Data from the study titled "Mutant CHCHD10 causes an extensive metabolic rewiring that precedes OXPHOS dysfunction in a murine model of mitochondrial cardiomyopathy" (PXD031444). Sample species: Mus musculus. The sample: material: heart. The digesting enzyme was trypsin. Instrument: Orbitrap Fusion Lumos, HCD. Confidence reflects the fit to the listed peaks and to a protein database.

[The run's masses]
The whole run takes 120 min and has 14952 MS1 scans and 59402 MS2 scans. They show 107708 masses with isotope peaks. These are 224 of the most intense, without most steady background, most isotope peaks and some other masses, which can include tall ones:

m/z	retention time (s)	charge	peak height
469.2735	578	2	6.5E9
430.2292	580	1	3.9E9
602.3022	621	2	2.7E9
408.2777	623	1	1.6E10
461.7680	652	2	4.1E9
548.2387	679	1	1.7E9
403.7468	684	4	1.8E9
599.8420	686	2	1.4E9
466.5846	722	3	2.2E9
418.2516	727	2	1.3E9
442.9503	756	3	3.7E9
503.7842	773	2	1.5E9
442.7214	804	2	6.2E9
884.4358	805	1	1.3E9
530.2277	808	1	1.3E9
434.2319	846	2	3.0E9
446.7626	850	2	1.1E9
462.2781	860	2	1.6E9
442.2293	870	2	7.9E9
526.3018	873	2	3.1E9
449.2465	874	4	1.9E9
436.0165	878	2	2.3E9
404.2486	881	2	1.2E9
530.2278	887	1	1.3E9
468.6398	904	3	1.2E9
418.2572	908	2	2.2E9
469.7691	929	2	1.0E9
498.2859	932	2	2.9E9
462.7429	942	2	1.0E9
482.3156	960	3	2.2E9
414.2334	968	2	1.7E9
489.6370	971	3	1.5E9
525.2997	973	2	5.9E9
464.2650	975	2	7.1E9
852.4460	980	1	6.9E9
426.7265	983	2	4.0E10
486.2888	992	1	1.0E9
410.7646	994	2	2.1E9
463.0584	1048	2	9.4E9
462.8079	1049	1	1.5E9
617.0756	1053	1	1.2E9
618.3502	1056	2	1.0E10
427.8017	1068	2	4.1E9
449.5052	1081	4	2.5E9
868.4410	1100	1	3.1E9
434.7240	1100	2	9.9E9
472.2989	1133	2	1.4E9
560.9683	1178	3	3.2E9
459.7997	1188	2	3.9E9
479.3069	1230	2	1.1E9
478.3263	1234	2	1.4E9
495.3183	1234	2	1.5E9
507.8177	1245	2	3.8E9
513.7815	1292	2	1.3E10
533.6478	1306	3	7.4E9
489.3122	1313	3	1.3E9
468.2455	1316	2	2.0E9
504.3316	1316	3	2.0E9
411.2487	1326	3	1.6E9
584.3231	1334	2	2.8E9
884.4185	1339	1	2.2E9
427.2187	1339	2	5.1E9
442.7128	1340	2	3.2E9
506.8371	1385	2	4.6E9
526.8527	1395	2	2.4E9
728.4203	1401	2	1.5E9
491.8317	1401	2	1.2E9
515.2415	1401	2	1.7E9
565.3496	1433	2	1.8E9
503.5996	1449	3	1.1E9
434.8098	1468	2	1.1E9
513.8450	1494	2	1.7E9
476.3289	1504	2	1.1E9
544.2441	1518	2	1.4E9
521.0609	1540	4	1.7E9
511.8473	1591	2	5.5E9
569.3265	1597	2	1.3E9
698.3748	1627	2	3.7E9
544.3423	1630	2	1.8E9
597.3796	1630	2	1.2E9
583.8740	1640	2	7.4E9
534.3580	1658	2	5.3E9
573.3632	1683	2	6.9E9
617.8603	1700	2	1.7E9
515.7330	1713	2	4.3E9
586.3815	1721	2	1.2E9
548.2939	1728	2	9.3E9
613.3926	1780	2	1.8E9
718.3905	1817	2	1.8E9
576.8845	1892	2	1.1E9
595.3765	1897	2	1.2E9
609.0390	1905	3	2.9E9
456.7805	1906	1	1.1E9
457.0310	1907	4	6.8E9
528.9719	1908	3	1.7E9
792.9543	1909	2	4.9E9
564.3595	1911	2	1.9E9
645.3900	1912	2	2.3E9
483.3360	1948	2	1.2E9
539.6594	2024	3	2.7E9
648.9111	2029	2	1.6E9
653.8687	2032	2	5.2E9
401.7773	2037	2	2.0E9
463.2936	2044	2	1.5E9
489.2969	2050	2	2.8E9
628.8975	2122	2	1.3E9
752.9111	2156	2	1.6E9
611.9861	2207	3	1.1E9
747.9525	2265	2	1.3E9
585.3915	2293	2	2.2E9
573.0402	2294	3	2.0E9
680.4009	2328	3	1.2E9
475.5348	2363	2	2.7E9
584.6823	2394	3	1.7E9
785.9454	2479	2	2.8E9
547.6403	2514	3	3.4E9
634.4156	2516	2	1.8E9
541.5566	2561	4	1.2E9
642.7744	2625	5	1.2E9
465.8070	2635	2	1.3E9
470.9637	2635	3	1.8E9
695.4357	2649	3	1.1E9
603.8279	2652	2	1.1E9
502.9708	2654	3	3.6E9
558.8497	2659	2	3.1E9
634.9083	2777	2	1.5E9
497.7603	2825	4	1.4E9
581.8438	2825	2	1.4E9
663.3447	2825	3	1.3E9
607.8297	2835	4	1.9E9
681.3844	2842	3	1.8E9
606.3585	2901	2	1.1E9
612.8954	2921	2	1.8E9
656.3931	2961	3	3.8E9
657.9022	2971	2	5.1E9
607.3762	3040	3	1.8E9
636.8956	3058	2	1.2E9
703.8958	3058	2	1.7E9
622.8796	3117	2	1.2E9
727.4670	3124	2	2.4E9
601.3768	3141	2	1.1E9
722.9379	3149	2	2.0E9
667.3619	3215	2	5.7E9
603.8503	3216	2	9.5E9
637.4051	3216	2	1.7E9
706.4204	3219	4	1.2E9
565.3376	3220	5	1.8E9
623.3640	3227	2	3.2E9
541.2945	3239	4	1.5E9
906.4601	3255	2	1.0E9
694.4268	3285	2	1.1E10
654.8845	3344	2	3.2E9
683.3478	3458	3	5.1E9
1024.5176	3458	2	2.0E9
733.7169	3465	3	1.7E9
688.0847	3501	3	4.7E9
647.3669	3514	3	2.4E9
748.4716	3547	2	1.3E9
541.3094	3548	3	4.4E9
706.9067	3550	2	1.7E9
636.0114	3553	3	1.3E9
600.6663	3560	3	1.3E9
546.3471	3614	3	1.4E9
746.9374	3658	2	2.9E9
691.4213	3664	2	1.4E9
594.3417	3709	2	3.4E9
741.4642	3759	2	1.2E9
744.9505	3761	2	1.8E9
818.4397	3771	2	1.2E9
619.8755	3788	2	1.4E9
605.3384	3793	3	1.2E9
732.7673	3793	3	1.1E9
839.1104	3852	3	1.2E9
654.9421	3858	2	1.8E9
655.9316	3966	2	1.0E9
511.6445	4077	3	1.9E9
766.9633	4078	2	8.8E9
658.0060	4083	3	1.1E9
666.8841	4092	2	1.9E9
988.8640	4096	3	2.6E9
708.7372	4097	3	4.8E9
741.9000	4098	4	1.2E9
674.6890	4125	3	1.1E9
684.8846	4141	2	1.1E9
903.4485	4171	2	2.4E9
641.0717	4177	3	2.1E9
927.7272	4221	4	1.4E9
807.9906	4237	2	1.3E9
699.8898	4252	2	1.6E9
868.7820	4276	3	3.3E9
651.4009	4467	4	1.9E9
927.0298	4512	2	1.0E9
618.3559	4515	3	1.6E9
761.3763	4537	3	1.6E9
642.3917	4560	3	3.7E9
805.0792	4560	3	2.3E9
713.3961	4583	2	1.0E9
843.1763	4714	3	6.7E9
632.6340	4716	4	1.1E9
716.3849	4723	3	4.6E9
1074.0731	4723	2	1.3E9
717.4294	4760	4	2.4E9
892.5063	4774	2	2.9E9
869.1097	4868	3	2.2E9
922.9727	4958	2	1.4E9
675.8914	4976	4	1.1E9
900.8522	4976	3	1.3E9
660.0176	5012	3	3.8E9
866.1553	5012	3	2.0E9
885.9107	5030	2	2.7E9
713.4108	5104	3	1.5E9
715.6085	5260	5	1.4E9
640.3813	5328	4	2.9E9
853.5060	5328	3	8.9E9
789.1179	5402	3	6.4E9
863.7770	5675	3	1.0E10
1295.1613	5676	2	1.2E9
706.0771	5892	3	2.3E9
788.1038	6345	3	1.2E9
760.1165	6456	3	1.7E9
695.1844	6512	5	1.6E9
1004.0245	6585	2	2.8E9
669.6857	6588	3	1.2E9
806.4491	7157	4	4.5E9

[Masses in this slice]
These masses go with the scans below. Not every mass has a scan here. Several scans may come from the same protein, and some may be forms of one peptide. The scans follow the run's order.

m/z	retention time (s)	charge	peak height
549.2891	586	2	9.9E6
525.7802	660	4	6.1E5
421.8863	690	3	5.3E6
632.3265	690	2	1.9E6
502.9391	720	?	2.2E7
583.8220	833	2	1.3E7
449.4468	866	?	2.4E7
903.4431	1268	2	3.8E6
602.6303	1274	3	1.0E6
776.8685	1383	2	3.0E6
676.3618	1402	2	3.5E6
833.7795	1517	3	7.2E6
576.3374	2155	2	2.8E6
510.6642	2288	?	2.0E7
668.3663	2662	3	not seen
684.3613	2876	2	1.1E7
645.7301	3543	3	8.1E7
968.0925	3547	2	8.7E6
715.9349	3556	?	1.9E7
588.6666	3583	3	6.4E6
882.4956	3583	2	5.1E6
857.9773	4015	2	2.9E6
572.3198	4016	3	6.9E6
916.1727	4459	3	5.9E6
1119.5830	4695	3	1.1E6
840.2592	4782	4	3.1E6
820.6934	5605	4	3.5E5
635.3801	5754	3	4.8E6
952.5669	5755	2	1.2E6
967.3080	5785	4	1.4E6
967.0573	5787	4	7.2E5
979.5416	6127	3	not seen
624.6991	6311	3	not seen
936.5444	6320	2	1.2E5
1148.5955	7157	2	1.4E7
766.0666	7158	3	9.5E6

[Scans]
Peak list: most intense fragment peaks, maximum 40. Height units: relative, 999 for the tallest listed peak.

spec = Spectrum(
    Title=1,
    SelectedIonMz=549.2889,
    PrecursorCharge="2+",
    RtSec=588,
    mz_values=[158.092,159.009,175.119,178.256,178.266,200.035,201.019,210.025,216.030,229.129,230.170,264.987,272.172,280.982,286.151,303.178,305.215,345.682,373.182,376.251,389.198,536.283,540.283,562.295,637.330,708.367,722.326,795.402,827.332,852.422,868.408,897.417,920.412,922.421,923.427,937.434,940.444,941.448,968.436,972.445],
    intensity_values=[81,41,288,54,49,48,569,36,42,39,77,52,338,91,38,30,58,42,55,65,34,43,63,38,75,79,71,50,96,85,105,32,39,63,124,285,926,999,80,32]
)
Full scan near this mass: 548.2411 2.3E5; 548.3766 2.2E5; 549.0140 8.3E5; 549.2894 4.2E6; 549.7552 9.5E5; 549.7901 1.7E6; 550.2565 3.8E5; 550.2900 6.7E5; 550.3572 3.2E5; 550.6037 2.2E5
Leading candidate: [+304.2071]-AC[+57.0215]TASGAR (confidence 99%)
From: von Willebrand factor A domain-containing protein 1 (Vwa1, Q8R2Z5)
Marked peaks:
- y1-17, 158.092
- y1, 175.119
- y2-17, 229.129
- y3-17, 286.151
- y3, 303.178
- cleaved tag, 305.215
- y4-17, 373.182
- b1, 376.251
- b2, 536.283
- precursor-18^2+, 540.283
- y6, 562.295
- b3, 637.330
- b4, 708.367
- y7, 722.326
- b5, 795.402
- b6, 852.422

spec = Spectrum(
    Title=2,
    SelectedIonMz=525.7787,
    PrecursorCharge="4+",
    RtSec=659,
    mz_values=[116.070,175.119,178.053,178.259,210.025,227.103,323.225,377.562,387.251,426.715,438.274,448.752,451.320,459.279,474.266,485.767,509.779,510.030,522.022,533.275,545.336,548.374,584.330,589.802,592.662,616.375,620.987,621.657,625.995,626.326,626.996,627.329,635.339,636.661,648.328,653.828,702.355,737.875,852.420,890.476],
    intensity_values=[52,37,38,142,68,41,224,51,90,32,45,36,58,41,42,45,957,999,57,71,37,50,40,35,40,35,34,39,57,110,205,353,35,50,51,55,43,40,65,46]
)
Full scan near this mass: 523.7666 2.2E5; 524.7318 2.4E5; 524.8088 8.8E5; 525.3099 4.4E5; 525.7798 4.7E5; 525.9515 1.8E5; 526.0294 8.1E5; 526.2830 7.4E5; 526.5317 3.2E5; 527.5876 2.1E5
Leading candidate: [+304.2071]-TRAPQSM[+15.9949]RPEAGPREP (confidence 60%) / something else (confidence 40%)
From: von Willebrand factor A domain-containing protein 1 (Vwa1, Q8R2Z5), if the peptide is right
Marked peaks:
- y1, 116.070
- y2-18, 227.103
- y8^2+, 426.715
- precursor-64^4+, 509.779
- precursor-64^4+ M+1, 510.030
- b2-17, 545.336
- b3-17, 616.375
- y6, 626.326
- y8, 852.420

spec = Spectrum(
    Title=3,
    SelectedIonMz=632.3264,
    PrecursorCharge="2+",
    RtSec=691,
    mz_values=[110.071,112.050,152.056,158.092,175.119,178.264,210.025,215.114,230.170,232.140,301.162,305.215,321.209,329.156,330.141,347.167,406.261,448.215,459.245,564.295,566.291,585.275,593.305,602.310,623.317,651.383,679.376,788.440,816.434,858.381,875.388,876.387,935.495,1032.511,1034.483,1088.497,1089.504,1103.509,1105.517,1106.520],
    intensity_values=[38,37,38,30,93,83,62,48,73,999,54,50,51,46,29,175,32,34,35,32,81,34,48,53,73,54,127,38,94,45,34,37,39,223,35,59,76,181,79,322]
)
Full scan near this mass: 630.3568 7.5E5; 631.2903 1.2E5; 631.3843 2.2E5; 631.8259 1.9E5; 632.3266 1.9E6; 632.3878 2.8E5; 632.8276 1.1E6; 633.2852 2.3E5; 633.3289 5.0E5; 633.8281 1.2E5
Leading candidate: [+304.2071]-TC[+57.0215]IHTN[+0.9840]GR (confidence 99%)
From: Cathepsin B (Ctsb, P10605)
Marked peaks:
- immonium H, 110.071
- y1-17, 158.092
- y1, 175.119
- y2-17, 215.114
- y2, 232.140
- cleaved tag, 305.215
- y3-18, 329.156
- y3-17, 330.141
- y3, 347.167
- b1, 406.261
- y4, 448.215
- b5^2+, 459.245
- b2, 566.291
- y5, 585.275
- precursor-18^2+, 623.317
- a3, 651.383
- b3, 679.376
- a4, 788.440
- b4, 816.434
- y7, 858.381
- b6, 1032.511

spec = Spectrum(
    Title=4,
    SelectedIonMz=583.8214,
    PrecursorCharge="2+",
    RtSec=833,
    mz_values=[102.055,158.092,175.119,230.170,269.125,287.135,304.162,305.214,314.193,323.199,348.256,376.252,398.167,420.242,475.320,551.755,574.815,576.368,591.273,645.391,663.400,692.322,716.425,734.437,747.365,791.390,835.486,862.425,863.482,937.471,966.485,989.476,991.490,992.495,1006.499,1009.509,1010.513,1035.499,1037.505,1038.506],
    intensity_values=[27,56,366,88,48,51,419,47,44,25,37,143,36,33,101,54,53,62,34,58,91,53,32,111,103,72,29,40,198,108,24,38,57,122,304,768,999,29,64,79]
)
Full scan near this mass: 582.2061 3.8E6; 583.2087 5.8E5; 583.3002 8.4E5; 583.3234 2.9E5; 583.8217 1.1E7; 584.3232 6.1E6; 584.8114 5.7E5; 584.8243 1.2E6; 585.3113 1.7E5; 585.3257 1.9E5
Leading candidate: [+304.2071]-AVTSAEER (confidence 99%)
From: A-kinase anchor protein 12 (Akap12, Q9WTQ5)
Marked peaks:
- immonium E, 102.055
- y1-17, 158.092
- y1, 175.119
- y2-17, 287.135
- y2, 304.162
- cleaved tag, 305.214
- a1, 348.256
- b1, 376.252
- b2, 475.320
- precursor-18^2+, 574.815
- b3, 576.368
- y5, 591.273
- b4-18, 645.391
- b4, 663.400
- y6, 692.322
- b5-18, 716.425
- b5, 734.437
- y7, 791.390
- a6, 835.486
- b6, 863.482

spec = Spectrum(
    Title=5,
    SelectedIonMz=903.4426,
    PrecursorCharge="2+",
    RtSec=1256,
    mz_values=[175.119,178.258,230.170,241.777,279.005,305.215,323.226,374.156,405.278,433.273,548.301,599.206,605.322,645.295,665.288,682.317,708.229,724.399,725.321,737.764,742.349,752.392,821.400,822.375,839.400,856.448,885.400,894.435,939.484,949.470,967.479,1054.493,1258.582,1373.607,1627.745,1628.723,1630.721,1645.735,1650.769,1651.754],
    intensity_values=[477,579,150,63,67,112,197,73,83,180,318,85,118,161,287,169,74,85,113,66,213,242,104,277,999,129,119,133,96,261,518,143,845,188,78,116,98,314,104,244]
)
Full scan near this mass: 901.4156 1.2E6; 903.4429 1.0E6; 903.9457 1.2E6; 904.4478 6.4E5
Leading candidate: [+304.2071]-QDGFSQPPPGNSDR (confidence 99%)
From: Sorbin and SH3 domain containing 1 (Sorbs1, A0A5F8MPJ2)
Marked peaks:
- y1, 175.119
- cleaved tag, 305.215
- a1, 405.278
- b1, 433.273
- b2, 548.301
- b3, 605.322
- y6, 645.295
- a4, 724.399
- y7-17, 725.321
- y7, 742.349
- b4, 752.392
- y8-17, 822.375
- y8, 839.400
- precursor-18^2+, 894.435
- a6, 939.484
- b6-18, 949.470
- b6, 967.479
- y10, 1054.493
- y12, 1258.582
- y13, 1373.607

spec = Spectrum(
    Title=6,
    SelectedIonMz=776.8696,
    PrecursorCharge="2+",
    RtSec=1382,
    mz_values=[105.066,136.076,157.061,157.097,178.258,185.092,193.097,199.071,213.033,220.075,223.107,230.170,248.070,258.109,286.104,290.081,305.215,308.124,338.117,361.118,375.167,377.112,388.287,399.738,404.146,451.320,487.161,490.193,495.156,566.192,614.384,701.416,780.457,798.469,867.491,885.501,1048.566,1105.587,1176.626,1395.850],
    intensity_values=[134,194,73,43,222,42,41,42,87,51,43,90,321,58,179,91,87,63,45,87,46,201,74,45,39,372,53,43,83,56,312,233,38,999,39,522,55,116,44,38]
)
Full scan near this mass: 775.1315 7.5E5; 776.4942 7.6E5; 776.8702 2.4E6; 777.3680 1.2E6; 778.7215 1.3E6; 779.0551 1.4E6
Leading candidate: SC[+57.0215]EAGYSPSYK[+304.2071] (confidence 99%)
From: Cathepsin B (Ctsb, P10605)
Marked peaks:
- immonium Y, 136.076
- int SP-28, 157.097
- int SP, 185.092
- a2, 220.075
- b2, 248.070
- int EAG, 258.109
- int C[+57.0215]E, 290.081
- cleaved tag, 305.215
- int GYS, 308.124
- int C[+57.0215]EA, 361.118
- b3, 377.112
- y1, 451.320
- b5-18, 487.161
- y2, 614.384
- y3, 701.416
- y4-18, 780.457
- y4, 798.469
- y5-18, 867.491
- y5, 885.501
- y6, 1048.566
- y7, 1105.587
- y8, 1176.626

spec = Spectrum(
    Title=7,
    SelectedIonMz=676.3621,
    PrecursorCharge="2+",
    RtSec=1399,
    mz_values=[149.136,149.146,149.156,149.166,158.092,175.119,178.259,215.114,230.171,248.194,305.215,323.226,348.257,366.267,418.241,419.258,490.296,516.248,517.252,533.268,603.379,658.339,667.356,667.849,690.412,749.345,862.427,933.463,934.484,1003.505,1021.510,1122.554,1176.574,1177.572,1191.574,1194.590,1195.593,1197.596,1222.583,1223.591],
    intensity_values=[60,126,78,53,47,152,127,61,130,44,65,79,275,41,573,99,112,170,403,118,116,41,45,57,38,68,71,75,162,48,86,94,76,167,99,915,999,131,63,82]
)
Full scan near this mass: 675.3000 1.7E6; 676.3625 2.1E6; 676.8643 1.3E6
Leading candidate: [+304.2071]-NALSEDSVGR (confidence 99%)
From: C5a anaphylatoxin chemotactic receptor 1 (C5ar1, P30993)
Marked peaks:
- y1-17, 158.092
- y1, 175.119
- y2-17, 215.114
- cleaved tag, 305.215
- y4, 418.241
- b1, 419.258
- b2, 490.296
- y5, 533.268
- b3, 603.379
- precursor-18^2+, 667.356
- precursor-17^2+, 667.849
- b4, 690.412
- y7, 749.345
- y8, 862.427
- y9, 933.463
- b6, 934.484
- b7-18, 1003.505
- b7, 1021.510

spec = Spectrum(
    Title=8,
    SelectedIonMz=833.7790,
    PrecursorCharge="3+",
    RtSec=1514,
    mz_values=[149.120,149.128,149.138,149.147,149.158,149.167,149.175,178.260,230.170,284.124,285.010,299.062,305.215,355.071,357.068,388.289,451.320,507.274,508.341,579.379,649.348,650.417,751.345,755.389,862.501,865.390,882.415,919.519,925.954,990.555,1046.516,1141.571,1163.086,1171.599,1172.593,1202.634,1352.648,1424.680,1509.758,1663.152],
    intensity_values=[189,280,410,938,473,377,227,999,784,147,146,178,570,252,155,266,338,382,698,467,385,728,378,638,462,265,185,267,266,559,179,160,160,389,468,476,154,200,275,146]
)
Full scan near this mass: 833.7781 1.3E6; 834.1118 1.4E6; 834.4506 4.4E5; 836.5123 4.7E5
Leading candidate: [+304.2071]-SDEDNK[+304.2071]PDAGPDAAGK[+304.2071] (confidence 99%)
From: A-kinase anchor protein 12 (Akap12, Q9WTQ5)
Marked peaks:
- int PDA, 284.124
- cleaved tag, 305.215
- y1, 451.320
- b2, 507.274
- y2, 508.341
- y3, 579.379
- b6^2+, 649.348
- y4, 650.417
- b4, 751.345
- b8^2+, 755.389
- y6, 862.501
- b5, 865.390
- y7, 919.519
- y8, 990.555
- y10, 1202.634
- b8, 1509.758

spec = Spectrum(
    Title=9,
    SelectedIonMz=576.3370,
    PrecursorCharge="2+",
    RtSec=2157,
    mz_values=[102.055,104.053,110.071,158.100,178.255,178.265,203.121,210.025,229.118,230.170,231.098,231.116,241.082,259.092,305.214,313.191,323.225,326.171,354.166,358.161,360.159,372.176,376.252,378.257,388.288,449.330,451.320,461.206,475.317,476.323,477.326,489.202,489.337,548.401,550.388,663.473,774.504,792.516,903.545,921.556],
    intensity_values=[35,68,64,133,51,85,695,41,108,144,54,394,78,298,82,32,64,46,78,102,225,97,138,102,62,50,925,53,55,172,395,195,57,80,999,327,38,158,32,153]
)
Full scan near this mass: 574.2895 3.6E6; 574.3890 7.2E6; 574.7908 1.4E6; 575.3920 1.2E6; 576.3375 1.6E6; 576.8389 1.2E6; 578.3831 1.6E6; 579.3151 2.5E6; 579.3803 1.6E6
Leading candidate: MVEEIVK[+304.2071] (confidence 98%)
From: Fibrinogen gamma chain (Fgg, Q8VCM7)
Marked peaks:
- immonium E, 102.055
- immonium M, 104.053
- a2, 203.121
- int VE, 229.118
- int EE-28, 231.098
- b2, 231.116
- int EE-18, 241.082
- int EE, 259.092
- cleaved tag, 305.214
- int EEI-18, 354.166
- int VEE, 358.161
- b3, 360.159
- int EEI, 372.176
- y1, 451.320
- a4, 461.206
- b4, 489.202
- y2, 550.388
- y3, 663.473
- y4-18, 774.504
- y4, 792.516
- y5-18, 903.545
- y5, 921.556

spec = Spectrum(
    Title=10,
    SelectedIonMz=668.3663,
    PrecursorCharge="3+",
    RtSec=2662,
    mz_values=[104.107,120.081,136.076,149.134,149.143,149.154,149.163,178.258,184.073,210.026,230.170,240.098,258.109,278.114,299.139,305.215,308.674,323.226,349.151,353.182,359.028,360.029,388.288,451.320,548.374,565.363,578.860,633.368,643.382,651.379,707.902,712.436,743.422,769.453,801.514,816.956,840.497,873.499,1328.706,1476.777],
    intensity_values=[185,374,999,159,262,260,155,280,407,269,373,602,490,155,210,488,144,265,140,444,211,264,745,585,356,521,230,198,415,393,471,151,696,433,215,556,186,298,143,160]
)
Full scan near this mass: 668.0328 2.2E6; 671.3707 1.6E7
Leading candidate: EQLFAEEAGARPGVPK[+304.2071] (confidence 99%)
From: von Willebrand factor A domain-containing protein 1 (Vwa1, Q8R2Z5)
Marked peaks:
- immonium F, 120.081
- b2-18, 240.098
- b2, 258.109
- cleaved tag, 305.215
- b3-18, 353.182
- y1, 451.320
- y2, 548.374
- y9^2+, 578.860
- y10^2+, 643.382
- y11^2+, 707.902
- y12^2+, 743.422
- y5, 801.514
- y13^2+, 816.956
- y14^2+, 873.499

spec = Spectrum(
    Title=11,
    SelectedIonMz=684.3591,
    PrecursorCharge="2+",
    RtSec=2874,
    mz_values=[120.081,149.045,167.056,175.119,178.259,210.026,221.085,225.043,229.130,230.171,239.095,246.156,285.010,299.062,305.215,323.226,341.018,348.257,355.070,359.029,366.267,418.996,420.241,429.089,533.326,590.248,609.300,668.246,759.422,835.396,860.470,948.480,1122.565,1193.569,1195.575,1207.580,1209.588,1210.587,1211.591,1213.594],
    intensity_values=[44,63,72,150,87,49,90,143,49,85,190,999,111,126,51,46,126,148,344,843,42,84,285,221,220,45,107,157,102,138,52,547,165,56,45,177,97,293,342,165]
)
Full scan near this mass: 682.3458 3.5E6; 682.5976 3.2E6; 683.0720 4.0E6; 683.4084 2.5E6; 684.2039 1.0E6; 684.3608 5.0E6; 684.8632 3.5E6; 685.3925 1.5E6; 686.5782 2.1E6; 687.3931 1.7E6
Leading candidate: [+304.2071]-DLPETFDAR (confidence 99%)
From: Cathepsin B (Ctsb, P10605)
Marked peaks:
- immonium F, 120.081
- y1, 175.119
- y2-17, 229.130
- y2, 246.156
- cleaved tag, 305.215
- b1, 420.241
- b2, 533.326
- int PETFD, 590.248
- y5, 609.300
- b4, 759.422
- y7, 835.396
- b5, 860.470
- y8, 948.480
- b7, 1122.565

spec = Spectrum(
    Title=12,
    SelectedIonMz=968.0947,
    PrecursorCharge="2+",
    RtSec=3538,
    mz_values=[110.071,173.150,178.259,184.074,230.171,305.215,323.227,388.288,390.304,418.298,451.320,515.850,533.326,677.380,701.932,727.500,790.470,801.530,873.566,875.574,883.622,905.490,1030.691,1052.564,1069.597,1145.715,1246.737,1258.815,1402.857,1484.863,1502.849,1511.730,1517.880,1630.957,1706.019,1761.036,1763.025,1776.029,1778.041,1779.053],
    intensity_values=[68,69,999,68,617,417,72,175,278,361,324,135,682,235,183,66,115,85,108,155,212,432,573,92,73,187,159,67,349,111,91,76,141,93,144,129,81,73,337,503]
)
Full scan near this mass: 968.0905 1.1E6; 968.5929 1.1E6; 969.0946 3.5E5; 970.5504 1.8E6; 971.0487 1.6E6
Leading candidate: [+304.2071]-IDGSLDFK[+304.2071]K[+304.2071] (confidence 99%)
From: Fibrinogen gamma chain (Fgg, Q8VCM7)
Marked peaks:
- cleaved tag, 305.215
- a1, 390.304
- b1, 418.298
- y1, 451.320
- b2, 533.326
- b4, 677.380
- y7^2+, 701.932
- b5, 790.470
- y2, 883.622
- b6, 905.490
- y3, 1030.691
- b7, 1052.564
- y4, 1145.715
- y7, 1402.857
- b8, 1484.863
- y8, 1517.880

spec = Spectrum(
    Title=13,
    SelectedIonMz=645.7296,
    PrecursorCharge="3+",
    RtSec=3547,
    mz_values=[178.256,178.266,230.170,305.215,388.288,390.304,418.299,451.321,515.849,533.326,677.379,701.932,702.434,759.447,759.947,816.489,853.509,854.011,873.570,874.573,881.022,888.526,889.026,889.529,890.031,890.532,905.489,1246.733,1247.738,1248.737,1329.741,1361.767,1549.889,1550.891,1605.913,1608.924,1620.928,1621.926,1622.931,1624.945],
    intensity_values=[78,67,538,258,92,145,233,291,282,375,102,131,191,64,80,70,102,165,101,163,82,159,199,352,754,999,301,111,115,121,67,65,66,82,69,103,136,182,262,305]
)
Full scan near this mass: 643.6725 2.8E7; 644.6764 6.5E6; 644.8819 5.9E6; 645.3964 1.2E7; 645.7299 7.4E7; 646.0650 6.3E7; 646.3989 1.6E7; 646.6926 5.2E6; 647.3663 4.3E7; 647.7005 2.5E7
The same neutral mass as scan 12, in a different charge state and at about the same time. Recurring here: scan 12's b1, b2, b4, b6, y1 and y7^2+.
Leading candidate: [+304.2071]-IDGSLDFK[+304.2071]K[+304.2071] (confidence 99%)
From: Fibrinogen gamma chain (Fgg, Q8VCM7)
Marked peaks:
- cleaved tag, 305.215
- a1, 390.304
- b1, 418.299
- y1, 451.321
- y3^2+, 515.849
- b2, 533.326
- b4, 677.379
- y7^2+, 701.932
- y7^2+ M+1, 702.434
- y8^2+, 759.447
- y8^2+ M+1, 759.947
- b6, 905.489

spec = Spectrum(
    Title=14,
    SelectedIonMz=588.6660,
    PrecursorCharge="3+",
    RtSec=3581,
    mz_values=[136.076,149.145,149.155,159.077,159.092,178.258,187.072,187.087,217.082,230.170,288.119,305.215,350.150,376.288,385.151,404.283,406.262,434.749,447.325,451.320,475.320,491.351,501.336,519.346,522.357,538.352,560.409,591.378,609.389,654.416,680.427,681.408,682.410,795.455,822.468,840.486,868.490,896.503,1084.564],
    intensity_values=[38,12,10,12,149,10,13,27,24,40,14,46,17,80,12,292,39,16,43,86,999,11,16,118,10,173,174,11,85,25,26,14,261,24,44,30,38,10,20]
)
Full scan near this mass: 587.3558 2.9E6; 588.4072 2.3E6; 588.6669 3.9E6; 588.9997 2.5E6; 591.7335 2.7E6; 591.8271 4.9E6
Leading candidate: [+304.2071]-TIYWTDAASK[+304.2071] (confidence 99%)
From: Very low-density lipoprotein receptor (Vldlr, P98156)
Marked peaks:
- immonium Y, 136.076
- immonium W, 159.092
- int TDA, 288.119
- cleaved tag, 305.215
- b1, 406.262
- y1, 451.320
- a2, 491.351
- b2-18, 501.336
- b2, 519.346
- y2, 538.352
- y3-18, 591.378
- y3, 609.389
- a3, 654.416
- y4, 680.427
- b3, 682.410
- y5, 795.455
- b4, 868.490
- y6, 896.503
- b6, 1084.564

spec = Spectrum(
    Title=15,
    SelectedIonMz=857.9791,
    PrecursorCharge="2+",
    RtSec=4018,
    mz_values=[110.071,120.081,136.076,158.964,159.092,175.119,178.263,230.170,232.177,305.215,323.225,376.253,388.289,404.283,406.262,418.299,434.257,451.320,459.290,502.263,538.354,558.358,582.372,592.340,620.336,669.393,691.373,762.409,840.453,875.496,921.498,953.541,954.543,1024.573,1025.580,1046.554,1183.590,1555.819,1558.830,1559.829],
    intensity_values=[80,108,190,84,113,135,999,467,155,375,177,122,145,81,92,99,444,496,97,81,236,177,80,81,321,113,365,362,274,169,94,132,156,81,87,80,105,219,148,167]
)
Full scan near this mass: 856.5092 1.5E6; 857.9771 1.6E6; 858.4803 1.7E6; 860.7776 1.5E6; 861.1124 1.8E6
Leading candidate: [+304.2071]-EWAALGNMSK[+304.2071] (confidence 99%)
From: Golgi resident protein GCP60 (Acbd3, Q8BMP6)
Marked peaks:
- immonium W, 159.092
- cleaved tag, 305.215
- a1, 406.262
- b1, 434.257
- y1, 451.320
- y2, 538.354
- a2, 592.340
- b2, 620.336
- y3, 669.393
- b3, 691.373
- b4, 762.409
- y5, 840.453
- b5, 875.496
- y6, 953.541
- y6 M+1, 954.543
- y7, 1024.573
- y7 M+1, 1025.580
- b7, 1046.554

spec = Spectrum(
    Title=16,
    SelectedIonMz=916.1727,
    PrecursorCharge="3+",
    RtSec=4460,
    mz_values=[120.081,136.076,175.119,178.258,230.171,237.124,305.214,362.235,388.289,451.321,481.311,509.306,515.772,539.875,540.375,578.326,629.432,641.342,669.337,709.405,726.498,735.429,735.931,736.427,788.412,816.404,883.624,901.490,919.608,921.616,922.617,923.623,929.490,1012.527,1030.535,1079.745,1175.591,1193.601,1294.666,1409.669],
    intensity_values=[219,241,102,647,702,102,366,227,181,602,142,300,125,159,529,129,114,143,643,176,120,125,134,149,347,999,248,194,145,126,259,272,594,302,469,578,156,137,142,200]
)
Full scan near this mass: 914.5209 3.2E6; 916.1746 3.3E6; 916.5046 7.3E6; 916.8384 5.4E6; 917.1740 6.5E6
Leading candidate: [+304.2071]-GFC[+57.0215]FITYTDEEPVK[+304.2071]K[+304.2071] (confidence 99%)
From: Heterogeneous nuclear ribonucleoprotein D-like (Hnrnpdl, Q9Z130)
Marked peaks:
- immonium F, 120.081
- immonium Y, 136.076
- cleaved tag, 305.214
- b1, 362.235
- y1, 451.321
- a2, 481.311
- b2, 509.306
- y4^2+, 540.375
- int PVK[+304.2071], 629.432
- a3, 641.342
- b3, 669.337
- a4, 788.412
- b4, 816.404
- y2, 883.624
- a5, 901.490
- b5, 929.490
- b6-18, 1012.527
- b6, 1030.535
- y4, 1079.745
- b7-18, 1175.591
- b7, 1193.601
- b9, 1409.669

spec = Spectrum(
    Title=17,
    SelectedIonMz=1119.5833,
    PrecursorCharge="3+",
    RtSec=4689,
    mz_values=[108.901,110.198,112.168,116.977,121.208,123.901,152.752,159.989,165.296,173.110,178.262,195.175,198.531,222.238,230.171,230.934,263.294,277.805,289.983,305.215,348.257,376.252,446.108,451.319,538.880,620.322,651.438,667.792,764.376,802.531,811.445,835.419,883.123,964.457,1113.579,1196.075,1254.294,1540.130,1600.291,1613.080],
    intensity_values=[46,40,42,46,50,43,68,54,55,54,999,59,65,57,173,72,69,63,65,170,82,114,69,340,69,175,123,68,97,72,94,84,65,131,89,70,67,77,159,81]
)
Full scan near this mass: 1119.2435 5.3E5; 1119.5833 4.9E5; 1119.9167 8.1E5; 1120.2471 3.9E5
Leading candidate: [+304.2071]-AEDSGAEQLASEIEPSREESWVSIK[+304.2071] via the M+1 peak (confidence 90%)
From: A-kinase anchor protein 12 (Akap12, Q9WTQ5)
Marked peaks:
- cleaved tag, 305.215
- a1, 348.257
- b1, 376.252
- y1, 451.319
- b3, 620.322
- y3, 651.438
- b5, 764.376
- y11^2+, 811.445
- b6, 835.419
- b7, 964.457
- precursor-17^3+, 1113.579

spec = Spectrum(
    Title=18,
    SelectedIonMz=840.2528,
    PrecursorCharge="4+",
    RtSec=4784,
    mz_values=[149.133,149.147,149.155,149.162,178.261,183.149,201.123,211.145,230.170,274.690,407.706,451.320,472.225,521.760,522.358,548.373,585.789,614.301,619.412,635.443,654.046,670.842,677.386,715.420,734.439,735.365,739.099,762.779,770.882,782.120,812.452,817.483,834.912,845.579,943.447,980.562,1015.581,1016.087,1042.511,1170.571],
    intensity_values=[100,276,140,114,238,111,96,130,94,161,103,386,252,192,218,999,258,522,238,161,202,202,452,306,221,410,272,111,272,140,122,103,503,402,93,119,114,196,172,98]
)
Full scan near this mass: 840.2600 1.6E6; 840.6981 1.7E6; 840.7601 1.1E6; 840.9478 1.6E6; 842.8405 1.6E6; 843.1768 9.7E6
Leading candidate: [+304.2071]-EK[+304.2071]PGR[+0.9840]DVLEPTQALAAGAVPILAK[+304.2071] (confidence 25%) / [+304.2071]-EK[+304.2071]PGRDVLEPTQ[+0.9840]ALAAGAVPILAK[+304.2071] (confidence 5%) / something else (confidence 70%)
These differ only in where the modification sits.
From: A-kinase anchor protein 12 (Akap12, Q9WTQ5), if the peptide is right
Marked peaks for the first candidate:
- y1, 451.320
- y2, 522.358
- y3, 635.443
- b12^3+, 654.046
- b14^3+, 715.420
- b15^3+, 739.099
- b16^3+, 762.779
- b9^2+, 817.483
- y5, 845.579
- b12^2+, 980.562
- b13^2+, 1016.087

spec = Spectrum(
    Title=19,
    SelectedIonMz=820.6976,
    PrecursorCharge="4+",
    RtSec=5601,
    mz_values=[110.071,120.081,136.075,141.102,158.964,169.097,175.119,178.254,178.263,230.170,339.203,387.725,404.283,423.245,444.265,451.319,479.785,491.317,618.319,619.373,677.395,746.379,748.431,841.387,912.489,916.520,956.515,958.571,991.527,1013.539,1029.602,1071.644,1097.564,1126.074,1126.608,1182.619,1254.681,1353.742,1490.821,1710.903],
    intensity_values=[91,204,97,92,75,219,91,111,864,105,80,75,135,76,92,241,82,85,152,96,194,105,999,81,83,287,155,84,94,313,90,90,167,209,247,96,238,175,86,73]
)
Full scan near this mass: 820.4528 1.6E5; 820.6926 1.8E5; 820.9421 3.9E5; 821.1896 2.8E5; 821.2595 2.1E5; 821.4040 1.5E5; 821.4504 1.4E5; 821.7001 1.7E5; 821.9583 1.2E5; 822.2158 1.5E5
Leading candidate: [+304.2071]-VSWAPALGPDSALGYHVQLGPLQGGSLER (confidence 90%)
From: von Willebrand factor A domain-containing protein 1 (Vwa1, Q8R2Z5)
Marked peaks:
- immonium H, 110.071
- immonium Y, 136.075
- int AP-28, 141.102
- int AP, 169.097
- y1, 175.119
- int PLQ, 339.203
- b1, 404.283
- b2, 491.317
- y6, 618.319
- b3, 677.395
- y7, 746.379
- b4, 748.431
- y17^2+, 912.489
- b6, 916.520
- y9, 956.515
- y19^2+, 991.527
- y10, 1013.539
- b7, 1029.602
- y21^2+, 1097.564
- y22^2+, 1126.074
- y23^2+, 1182.619
- y12, 1254.681
- y13, 1353.742
- y14, 1490.821
- y16, 1710.903

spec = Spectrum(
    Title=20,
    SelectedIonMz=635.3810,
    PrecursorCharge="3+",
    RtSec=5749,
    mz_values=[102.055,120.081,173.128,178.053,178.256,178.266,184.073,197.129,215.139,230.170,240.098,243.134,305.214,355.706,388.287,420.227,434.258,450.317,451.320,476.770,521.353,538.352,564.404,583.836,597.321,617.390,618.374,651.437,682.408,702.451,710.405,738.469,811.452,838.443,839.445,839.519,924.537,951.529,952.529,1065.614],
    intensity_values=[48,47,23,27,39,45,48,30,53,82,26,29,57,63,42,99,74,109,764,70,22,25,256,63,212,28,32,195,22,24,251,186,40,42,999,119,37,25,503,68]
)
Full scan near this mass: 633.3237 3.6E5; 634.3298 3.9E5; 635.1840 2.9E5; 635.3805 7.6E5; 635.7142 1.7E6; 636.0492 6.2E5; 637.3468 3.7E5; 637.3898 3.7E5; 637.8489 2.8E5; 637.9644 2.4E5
Leading candidate: [+304.2071]-EYIEIITSSIK[+304.2071] (confidence 99%)
From: Protein BRICK1 (Brk1, Q91VR8)
Marked peaks:
- immonium E, 102.055
- int IT-18, 197.129
- int IT, 215.139
- int IE, 243.134
- cleaved tag, 305.214
- b1, 434.258
- y1, 451.320
- y2, 564.404
- b2, 597.321
- y3, 651.437
- a3, 682.408
- b3, 710.405
- y4, 738.469
- a4, 811.452
- b4, 839.445
- y5, 839.519
- a5, 924.537
- b5, 952.529
- b6, 1065.614

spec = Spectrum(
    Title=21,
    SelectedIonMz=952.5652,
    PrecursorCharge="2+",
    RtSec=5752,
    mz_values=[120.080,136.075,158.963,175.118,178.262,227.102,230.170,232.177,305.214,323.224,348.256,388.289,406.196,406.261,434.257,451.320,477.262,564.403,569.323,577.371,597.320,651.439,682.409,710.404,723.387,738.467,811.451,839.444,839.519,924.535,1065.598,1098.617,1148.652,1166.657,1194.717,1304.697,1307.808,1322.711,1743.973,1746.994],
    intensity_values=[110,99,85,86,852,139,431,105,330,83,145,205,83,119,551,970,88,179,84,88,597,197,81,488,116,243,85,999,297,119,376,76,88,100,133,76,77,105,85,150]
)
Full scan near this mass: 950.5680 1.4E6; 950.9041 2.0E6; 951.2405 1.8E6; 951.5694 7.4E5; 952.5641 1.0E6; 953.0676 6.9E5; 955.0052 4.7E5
Same neutral mass as scan 20, in a different charge state and at about the same time. Shared peaks include scan 20's b2, b3, b4, y1, y2, y3, y4 and y5.
Leading candidate: [+304.2071]-EYIEIITSSIK[+304.2071] (confidence 99%)
From: Protein BRICK1 (Brk1, Q91VR8)
Marked peaks:
- immonium Y, 136.075
- cleaved tag, 305.214
- int YIE, 406.196
- a1, 406.261
- b1, 434.257
- y1, 451.320
- y2, 564.403
- a2, 569.323
- b2, 597.320
- y3, 651.439
- a3, 682.409
- b3, 710.404
- y4, 738.467
- a4, 811.451
- b4, 839.444
- y5, 839.519
- b7-18, 1148.652
- b7, 1166.657
- y8, 1194.717
- y9, 1307.808
- b9-18, 1322.711

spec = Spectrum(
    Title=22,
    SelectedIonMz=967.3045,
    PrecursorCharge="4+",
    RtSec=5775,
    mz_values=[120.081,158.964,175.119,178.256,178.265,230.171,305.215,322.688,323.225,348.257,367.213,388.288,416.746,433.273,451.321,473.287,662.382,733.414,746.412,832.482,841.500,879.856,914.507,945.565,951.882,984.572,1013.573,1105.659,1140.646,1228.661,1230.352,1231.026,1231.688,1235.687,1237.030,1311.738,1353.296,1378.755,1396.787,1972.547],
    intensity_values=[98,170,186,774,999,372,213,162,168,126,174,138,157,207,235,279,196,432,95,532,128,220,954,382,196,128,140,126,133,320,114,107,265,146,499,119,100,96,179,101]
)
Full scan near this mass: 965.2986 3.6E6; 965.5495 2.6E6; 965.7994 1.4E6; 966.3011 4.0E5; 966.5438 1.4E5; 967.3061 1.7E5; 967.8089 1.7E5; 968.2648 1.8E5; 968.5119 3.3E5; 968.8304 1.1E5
Leading candidate: [+304.2071]-QTQAVLQAVADK[+304.2071]VK[+304.2071]EDSQVPATQTLQR via the M+1 peak (confidence 95%) / [+304.2071]-QTQAVLQ[+0.9840]AVADK[+304.2071]VK[+304.2071]EDSQVPATQTLQR (confidence 5%)
The extra dalton could be deamidation or an isotope peak.
From: A-kinase anchor protein 12 (Akap12, Q9WTQ5)
Marked peaks for the first candidate:
- y1, 175.119
- cleaved tag, 305.215
- b1, 433.273
- b3, 662.382
- b4, 733.414
- y6, 746.412
- b5, 832.482
- b15^3+, 841.500
- b16^3+, 879.856
- y8, 914.507
- b6, 945.565
- b19^3+, 984.572
- y9, 1013.573
- y11, 1228.661
- b26^3+, 1231.026
- y18^2+, 1311.738
- y20^2+, 1396.787

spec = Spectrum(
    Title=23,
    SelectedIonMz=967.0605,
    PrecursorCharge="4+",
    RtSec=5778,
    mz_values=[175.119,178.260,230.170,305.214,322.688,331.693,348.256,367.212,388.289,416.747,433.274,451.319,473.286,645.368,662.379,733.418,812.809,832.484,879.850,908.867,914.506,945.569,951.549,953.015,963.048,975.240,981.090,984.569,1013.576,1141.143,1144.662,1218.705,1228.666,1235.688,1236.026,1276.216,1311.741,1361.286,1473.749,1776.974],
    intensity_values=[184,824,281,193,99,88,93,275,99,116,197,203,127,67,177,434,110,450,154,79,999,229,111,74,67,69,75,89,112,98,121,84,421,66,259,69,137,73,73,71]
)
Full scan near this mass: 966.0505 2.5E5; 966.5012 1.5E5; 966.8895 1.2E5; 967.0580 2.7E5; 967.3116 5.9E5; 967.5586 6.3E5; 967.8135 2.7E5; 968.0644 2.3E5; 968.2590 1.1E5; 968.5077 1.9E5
Leading candidate: [+304.2071]-QTQAVLQAVADK[+304.2071]VK[+304.2071]EDSQVPATQTLQR (confidence 99%)
From: A-kinase anchor protein 12 (Akap12, Q9WTQ5)
Marked peaks:
- y1, 175.119
- cleaved tag, 305.214
- b1, 433.274
- y5, 645.368
- b3, 662.379
- b4, 733.418
- y16^3+, 812.809
- b5, 832.484
- b16^3+, 879.850
- b17^3+, 908.867
- y8, 914.506
- b6, 945.569
- b18^3+, 951.549
- y14^2+, 953.015
- b13^2+, 981.090
- b19^3+, 984.569
- y9, 1013.576
- b8, 1144.662
- y16^2+, 1218.705
- y11, 1228.666
- y17^2+, 1276.216
- y18^2+, 1311.741
- y19^2+, 1361.286

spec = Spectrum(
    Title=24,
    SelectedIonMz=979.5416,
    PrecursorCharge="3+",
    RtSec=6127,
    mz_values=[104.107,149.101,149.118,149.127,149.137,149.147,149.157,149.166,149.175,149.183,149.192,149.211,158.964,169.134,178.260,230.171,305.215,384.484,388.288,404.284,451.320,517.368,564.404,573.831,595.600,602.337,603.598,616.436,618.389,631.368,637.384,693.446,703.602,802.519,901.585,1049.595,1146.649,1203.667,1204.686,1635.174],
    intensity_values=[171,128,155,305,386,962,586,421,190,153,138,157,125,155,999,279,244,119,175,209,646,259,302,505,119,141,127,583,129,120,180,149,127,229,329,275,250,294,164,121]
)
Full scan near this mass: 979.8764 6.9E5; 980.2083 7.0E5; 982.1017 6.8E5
Leading candidate: [+304.2071]-VLVWVTDGGSSDP[+15.9949]VGPPMQELK[+304.2071] via the M+1 peak (confidence 90%)
From: von Willebrand factor A domain-containing protein 1 (Vwa1, Q8R2Z5)
Marked peaks:
- cleaved tag, 305.215
- b1, 404.284
- y1, 451.320
- b2, 517.368
- y2, 564.404
- y7^2+, 573.831
- y8^2+, 602.337
- b3, 616.436
- y3, 693.446
- b4, 802.519
- b5, 901.585
- y6, 1049.595
- y7, 1146.649
- y8, 1203.667

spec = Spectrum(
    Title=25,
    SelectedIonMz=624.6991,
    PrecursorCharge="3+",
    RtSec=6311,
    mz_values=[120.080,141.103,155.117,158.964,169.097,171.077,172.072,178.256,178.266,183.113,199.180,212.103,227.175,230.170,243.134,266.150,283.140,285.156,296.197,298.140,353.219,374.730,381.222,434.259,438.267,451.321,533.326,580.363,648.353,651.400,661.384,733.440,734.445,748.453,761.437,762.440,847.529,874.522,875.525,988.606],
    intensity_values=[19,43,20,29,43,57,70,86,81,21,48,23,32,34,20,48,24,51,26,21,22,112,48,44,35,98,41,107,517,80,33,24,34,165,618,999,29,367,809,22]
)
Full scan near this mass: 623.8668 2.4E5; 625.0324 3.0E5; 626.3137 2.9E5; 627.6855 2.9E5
Leading candidate: GNLLELLAAASAPAEK[+304.2071] (confidence 80%) / something else (confidence 20%)
From: von Willebrand factor A domain-containing protein 1 (Vwa1, Q8R2Z5), if the peptide is right
Marked peaks:
- b2, 172.072
- b3, 285.156
- y4^2+, 374.730
- y1, 451.321
- y2, 580.363
- y3, 651.400
- y4, 748.453

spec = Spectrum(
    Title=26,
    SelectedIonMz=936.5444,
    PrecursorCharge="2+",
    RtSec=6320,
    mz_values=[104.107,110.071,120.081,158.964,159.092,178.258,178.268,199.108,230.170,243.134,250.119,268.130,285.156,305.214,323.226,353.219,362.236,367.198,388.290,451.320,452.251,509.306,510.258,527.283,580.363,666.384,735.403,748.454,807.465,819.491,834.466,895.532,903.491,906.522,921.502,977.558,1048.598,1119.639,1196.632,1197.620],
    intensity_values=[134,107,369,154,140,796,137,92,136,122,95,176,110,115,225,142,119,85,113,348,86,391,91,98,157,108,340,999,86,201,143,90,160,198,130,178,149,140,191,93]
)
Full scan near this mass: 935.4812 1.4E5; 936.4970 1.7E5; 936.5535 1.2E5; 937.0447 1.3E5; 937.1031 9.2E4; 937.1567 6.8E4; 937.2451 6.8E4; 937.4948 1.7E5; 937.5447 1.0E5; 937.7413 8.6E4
Leading candidate: GNLLELLAAASAPAEK[+304.2071] (confidence 99%)
From: von Willebrand factor A domain-containing protein 1 (Vwa1, Q8R2Z5)
Marked peaks:
- b3-17, 268.130
- b3, 285.156
- cleaved tag, 305.214
- y1, 451.320
- b5-17, 510.258
- b5, 527.283
- y2, 580.363
- y4, 748.454
- b8-17, 807.465
- y5, 819.491
- b9, 895.532
- y6, 906.522
- y7, 977.558
- y8, 1048.598
- y9, 1119.639

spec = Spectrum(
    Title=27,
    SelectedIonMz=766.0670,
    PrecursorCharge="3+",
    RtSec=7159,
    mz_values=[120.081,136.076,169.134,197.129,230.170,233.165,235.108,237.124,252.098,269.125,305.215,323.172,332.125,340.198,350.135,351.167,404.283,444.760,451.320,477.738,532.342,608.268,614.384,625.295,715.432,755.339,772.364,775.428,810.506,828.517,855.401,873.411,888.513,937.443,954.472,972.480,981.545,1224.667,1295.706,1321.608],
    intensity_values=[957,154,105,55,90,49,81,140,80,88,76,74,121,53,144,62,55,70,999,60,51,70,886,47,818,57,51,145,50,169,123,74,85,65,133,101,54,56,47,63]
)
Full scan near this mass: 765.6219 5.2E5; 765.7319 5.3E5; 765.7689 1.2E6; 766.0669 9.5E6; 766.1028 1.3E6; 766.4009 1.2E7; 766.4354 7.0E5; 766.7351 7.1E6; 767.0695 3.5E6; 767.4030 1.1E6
Leading candidate: NGPVEGAFTVFSDFLTYK[+304.2071] (confidence 99%)
From: Cathepsin B (Ctsb, P10605)
Marked peaks:
- immonium F, 120.081
- immonium Y, 136.076
- int PV-28, 169.134
- int PV, 197.129
- int FS, 235.108
- b3-17, 252.098
- b3, 269.125
- cleaved tag, 305.215
- int FSD-18, 332.125
- int FSD, 350.135
- b4-17, 351.167
- y1, 451.320
- b7-17, 608.268
- y2, 614.384
- b7, 625.295
- y3, 715.432
- b8-17, 755.339
- b8, 772.364
- y4-18, 810.506
- y4, 828.517
- b9-18, 855.401
- b9, 873.411
- b10-18, 954.472
- b10, 972.480
- b13, 1321.608

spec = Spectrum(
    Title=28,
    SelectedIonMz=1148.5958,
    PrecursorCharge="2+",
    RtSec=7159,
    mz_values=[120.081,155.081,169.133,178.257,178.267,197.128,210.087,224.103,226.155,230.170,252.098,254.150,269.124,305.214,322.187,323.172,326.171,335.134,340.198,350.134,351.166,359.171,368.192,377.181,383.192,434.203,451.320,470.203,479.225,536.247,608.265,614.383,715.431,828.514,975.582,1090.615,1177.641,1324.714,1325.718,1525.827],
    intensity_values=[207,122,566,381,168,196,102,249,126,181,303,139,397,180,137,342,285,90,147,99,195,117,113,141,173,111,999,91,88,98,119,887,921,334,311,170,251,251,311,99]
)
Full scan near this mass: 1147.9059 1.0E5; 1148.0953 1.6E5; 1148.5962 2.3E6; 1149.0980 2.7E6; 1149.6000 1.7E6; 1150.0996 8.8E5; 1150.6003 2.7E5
Same neutral mass as scan 27, in a different charge state and at about the same time. Shared peaks include scan 27's b3, y1, y2, y3 and y4.
Leading candidate: NGPVEGAFTVFSDFLTYK[+304.2071] (confidence 99%)
From: Cathepsin B (Ctsb, P10605)
Marked peaks:
- immonium F, 120.081
- int GP, 155.081
- int PV-28, 169.133
- int PV, 197.128
- b3-17, 252.098
- int GPV, 254.150
- b3, 269.124
- cleaved tag, 305.214
- int PVE, 326.171
- a4, 340.198
- int FSD, 350.134
- b4-17, 351.166
- b4, 368.192
- int GAFT, 377.181
- int GPVE, 383.192
- y1, 451.320
- b5-18, 479.225
- b6-18, 536.247
- b7-17, 608.265
- y2, 614.383
- y3, 715.431
- y4, 828.514
- y5, 975.582
- y6, 1090.615
- y7, 1177.641
- y8, 1324.714
- y8 M+1, 1325.718

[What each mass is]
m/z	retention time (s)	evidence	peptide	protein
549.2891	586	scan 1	[+304.2071]-AC[+57.0215]TASGAR	Vwa1
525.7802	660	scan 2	[+304.2071]-TRAPQSM[+15.9949]RPEAGPREP (uncertain)	Vwa1, if the peptide is right
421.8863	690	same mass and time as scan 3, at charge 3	[+304.2071]-TC[+57.0215]IHTN[+0.9840]GR	Ctsb
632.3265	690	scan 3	[+304.2071]-TC[+57.0215]IHTN[+0.9840]GR	Ctsb
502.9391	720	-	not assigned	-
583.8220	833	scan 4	[+304.2071]-AVTSAEER	Akap12
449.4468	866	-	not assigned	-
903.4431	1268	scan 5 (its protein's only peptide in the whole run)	[+304.2071]-QDGFSQPPPGNSDR	Sorbs1 (rests on one peptide)
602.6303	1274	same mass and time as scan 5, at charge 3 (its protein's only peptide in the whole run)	[+304.2071]-QDGFSQPPPGNSDR	Sorbs1 (rests on one peptide)
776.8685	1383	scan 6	SC[+57.0215]EAGYSPSYK[+304.2071]	Ctsb
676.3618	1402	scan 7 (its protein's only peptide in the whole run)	[+304.2071]-NALSEDSVGR	C5ar1 (rests on one peptide)
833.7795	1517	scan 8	[+304.2071]-SDEDNK[+304.2071]PDAGPDAAGK[+304.2071]	Akap12
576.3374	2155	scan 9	MVEEIVK[+304.2071]	Fgg
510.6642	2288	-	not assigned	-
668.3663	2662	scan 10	EQLFAEEAGARPGVPK[+304.2071]	Vwa1
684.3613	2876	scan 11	[+304.2071]-DLPETFDAR	Ctsb
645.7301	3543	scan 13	[+304.2071]-IDGSLDFK[+304.2071]K[+304.2071]	Fgg
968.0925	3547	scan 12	[+304.2071]-IDGSLDFK[+304.2071]K[+304.2071]	Fgg
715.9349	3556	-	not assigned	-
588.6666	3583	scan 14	[+304.2071]-TIYWTDAASK[+304.2071]	Vldlr
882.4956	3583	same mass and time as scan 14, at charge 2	[+304.2071]-TIYWTDAASK[+304.2071]	Vldlr
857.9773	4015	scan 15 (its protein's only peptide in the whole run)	[+304.2071]-EWAALGNMSK[+304.2071]	Acbd3 (rests on one peptide)
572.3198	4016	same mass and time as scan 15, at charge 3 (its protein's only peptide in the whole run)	[+304.2071]-EWAALGNMSK[+304.2071]	Acbd3 (rests on one peptide)
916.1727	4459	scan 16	[+304.2071]-GFC[+57.0215]FITYTDEEPVK[+304.2071]K[+304.2071]	Hnrnpdl
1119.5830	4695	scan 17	[+304.2071]-AEDSGAEQLASEIEPSREESWVSIK[+304.2071] via the M+1 peak	Akap12
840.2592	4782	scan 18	[+304.2071]-EK[+304.2071]PGR[+0.9840]DVLEPTQALAAGAVPILAK[+304.2071] (only a guess)	Akap12, if the peptide is right
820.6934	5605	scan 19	[+304.2071]-VSWAPALGPDSALGYHVQLGPLQGGSLER	Vwa1
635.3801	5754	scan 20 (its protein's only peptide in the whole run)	[+304.2071]-EYIEIITSSIK[+304.2071]	Brk1 (rests on one peptide)
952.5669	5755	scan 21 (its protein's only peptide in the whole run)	[+304.2071]-EYIEIITSSIK[+304.2071]	Brk1 (rests on one peptide)
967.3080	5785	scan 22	[+304.2071]-QTQAVLQAVADK[+304.2071]VK[+304.2071]EDSQVPATQTLQR via the M+1 peak	Akap12
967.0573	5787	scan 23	[+304.2071]-QTQAVLQAVADK[+304.2071]VK[+304.2071]EDSQVPATQTLQR	Akap12
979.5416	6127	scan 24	[+304.2071]-VLVWVTDGGSSDP[+15.9949]VGPPMQELK[+304.2071] via the M+1 peak	Vwa1
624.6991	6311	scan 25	GNLLELLAAASAPAEK[+304.2071] (uncertain)	Vwa1, if the peptide is right
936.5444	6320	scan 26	GNLLELLAAASAPAEK[+304.2071]	Vwa1
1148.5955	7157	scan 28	NGPVEGAFTVFSDFLTYK[+304.2071]	Ctsb
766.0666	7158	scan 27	NGPVEGAFTVFSDFLTYK[+304.2071]	Ctsb

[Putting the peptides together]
- Scans 1, 10, 19, 24 and 26: 5 peptides of von Willebrand factor A domain-containing protein 1 (Vwa1, Q8R2Z5). These scans cover residues 122-159, 173-188, 323-351 and 392-399 of its 415 residues. Scans 2 and 25 may belong here too.
- Scans 3, 6, 11, 27 and 28: 4 peptides of Cathepsin B (Ctsb, P10605). These scans cover residues 79-87, 121-128, 210-220 and 246-263 of its 339 residues.
- Scans 4, 8, 17, 22 and 23: 4 peptides of A-kinase anchor protein 12 (Akap12, Q9WTQ5). These scans cover residues 764-788, 882-889, 1017-1043 and 1469-1484 of its 1684 residues. Scan 18 may belong here too.
- Scans 9, 12 and 13: 2 peptides of Fibrinogen gamma chain (Fgg, Q8VCM7). These scans cover residues 114-120 and 223-231 of its 436 residues.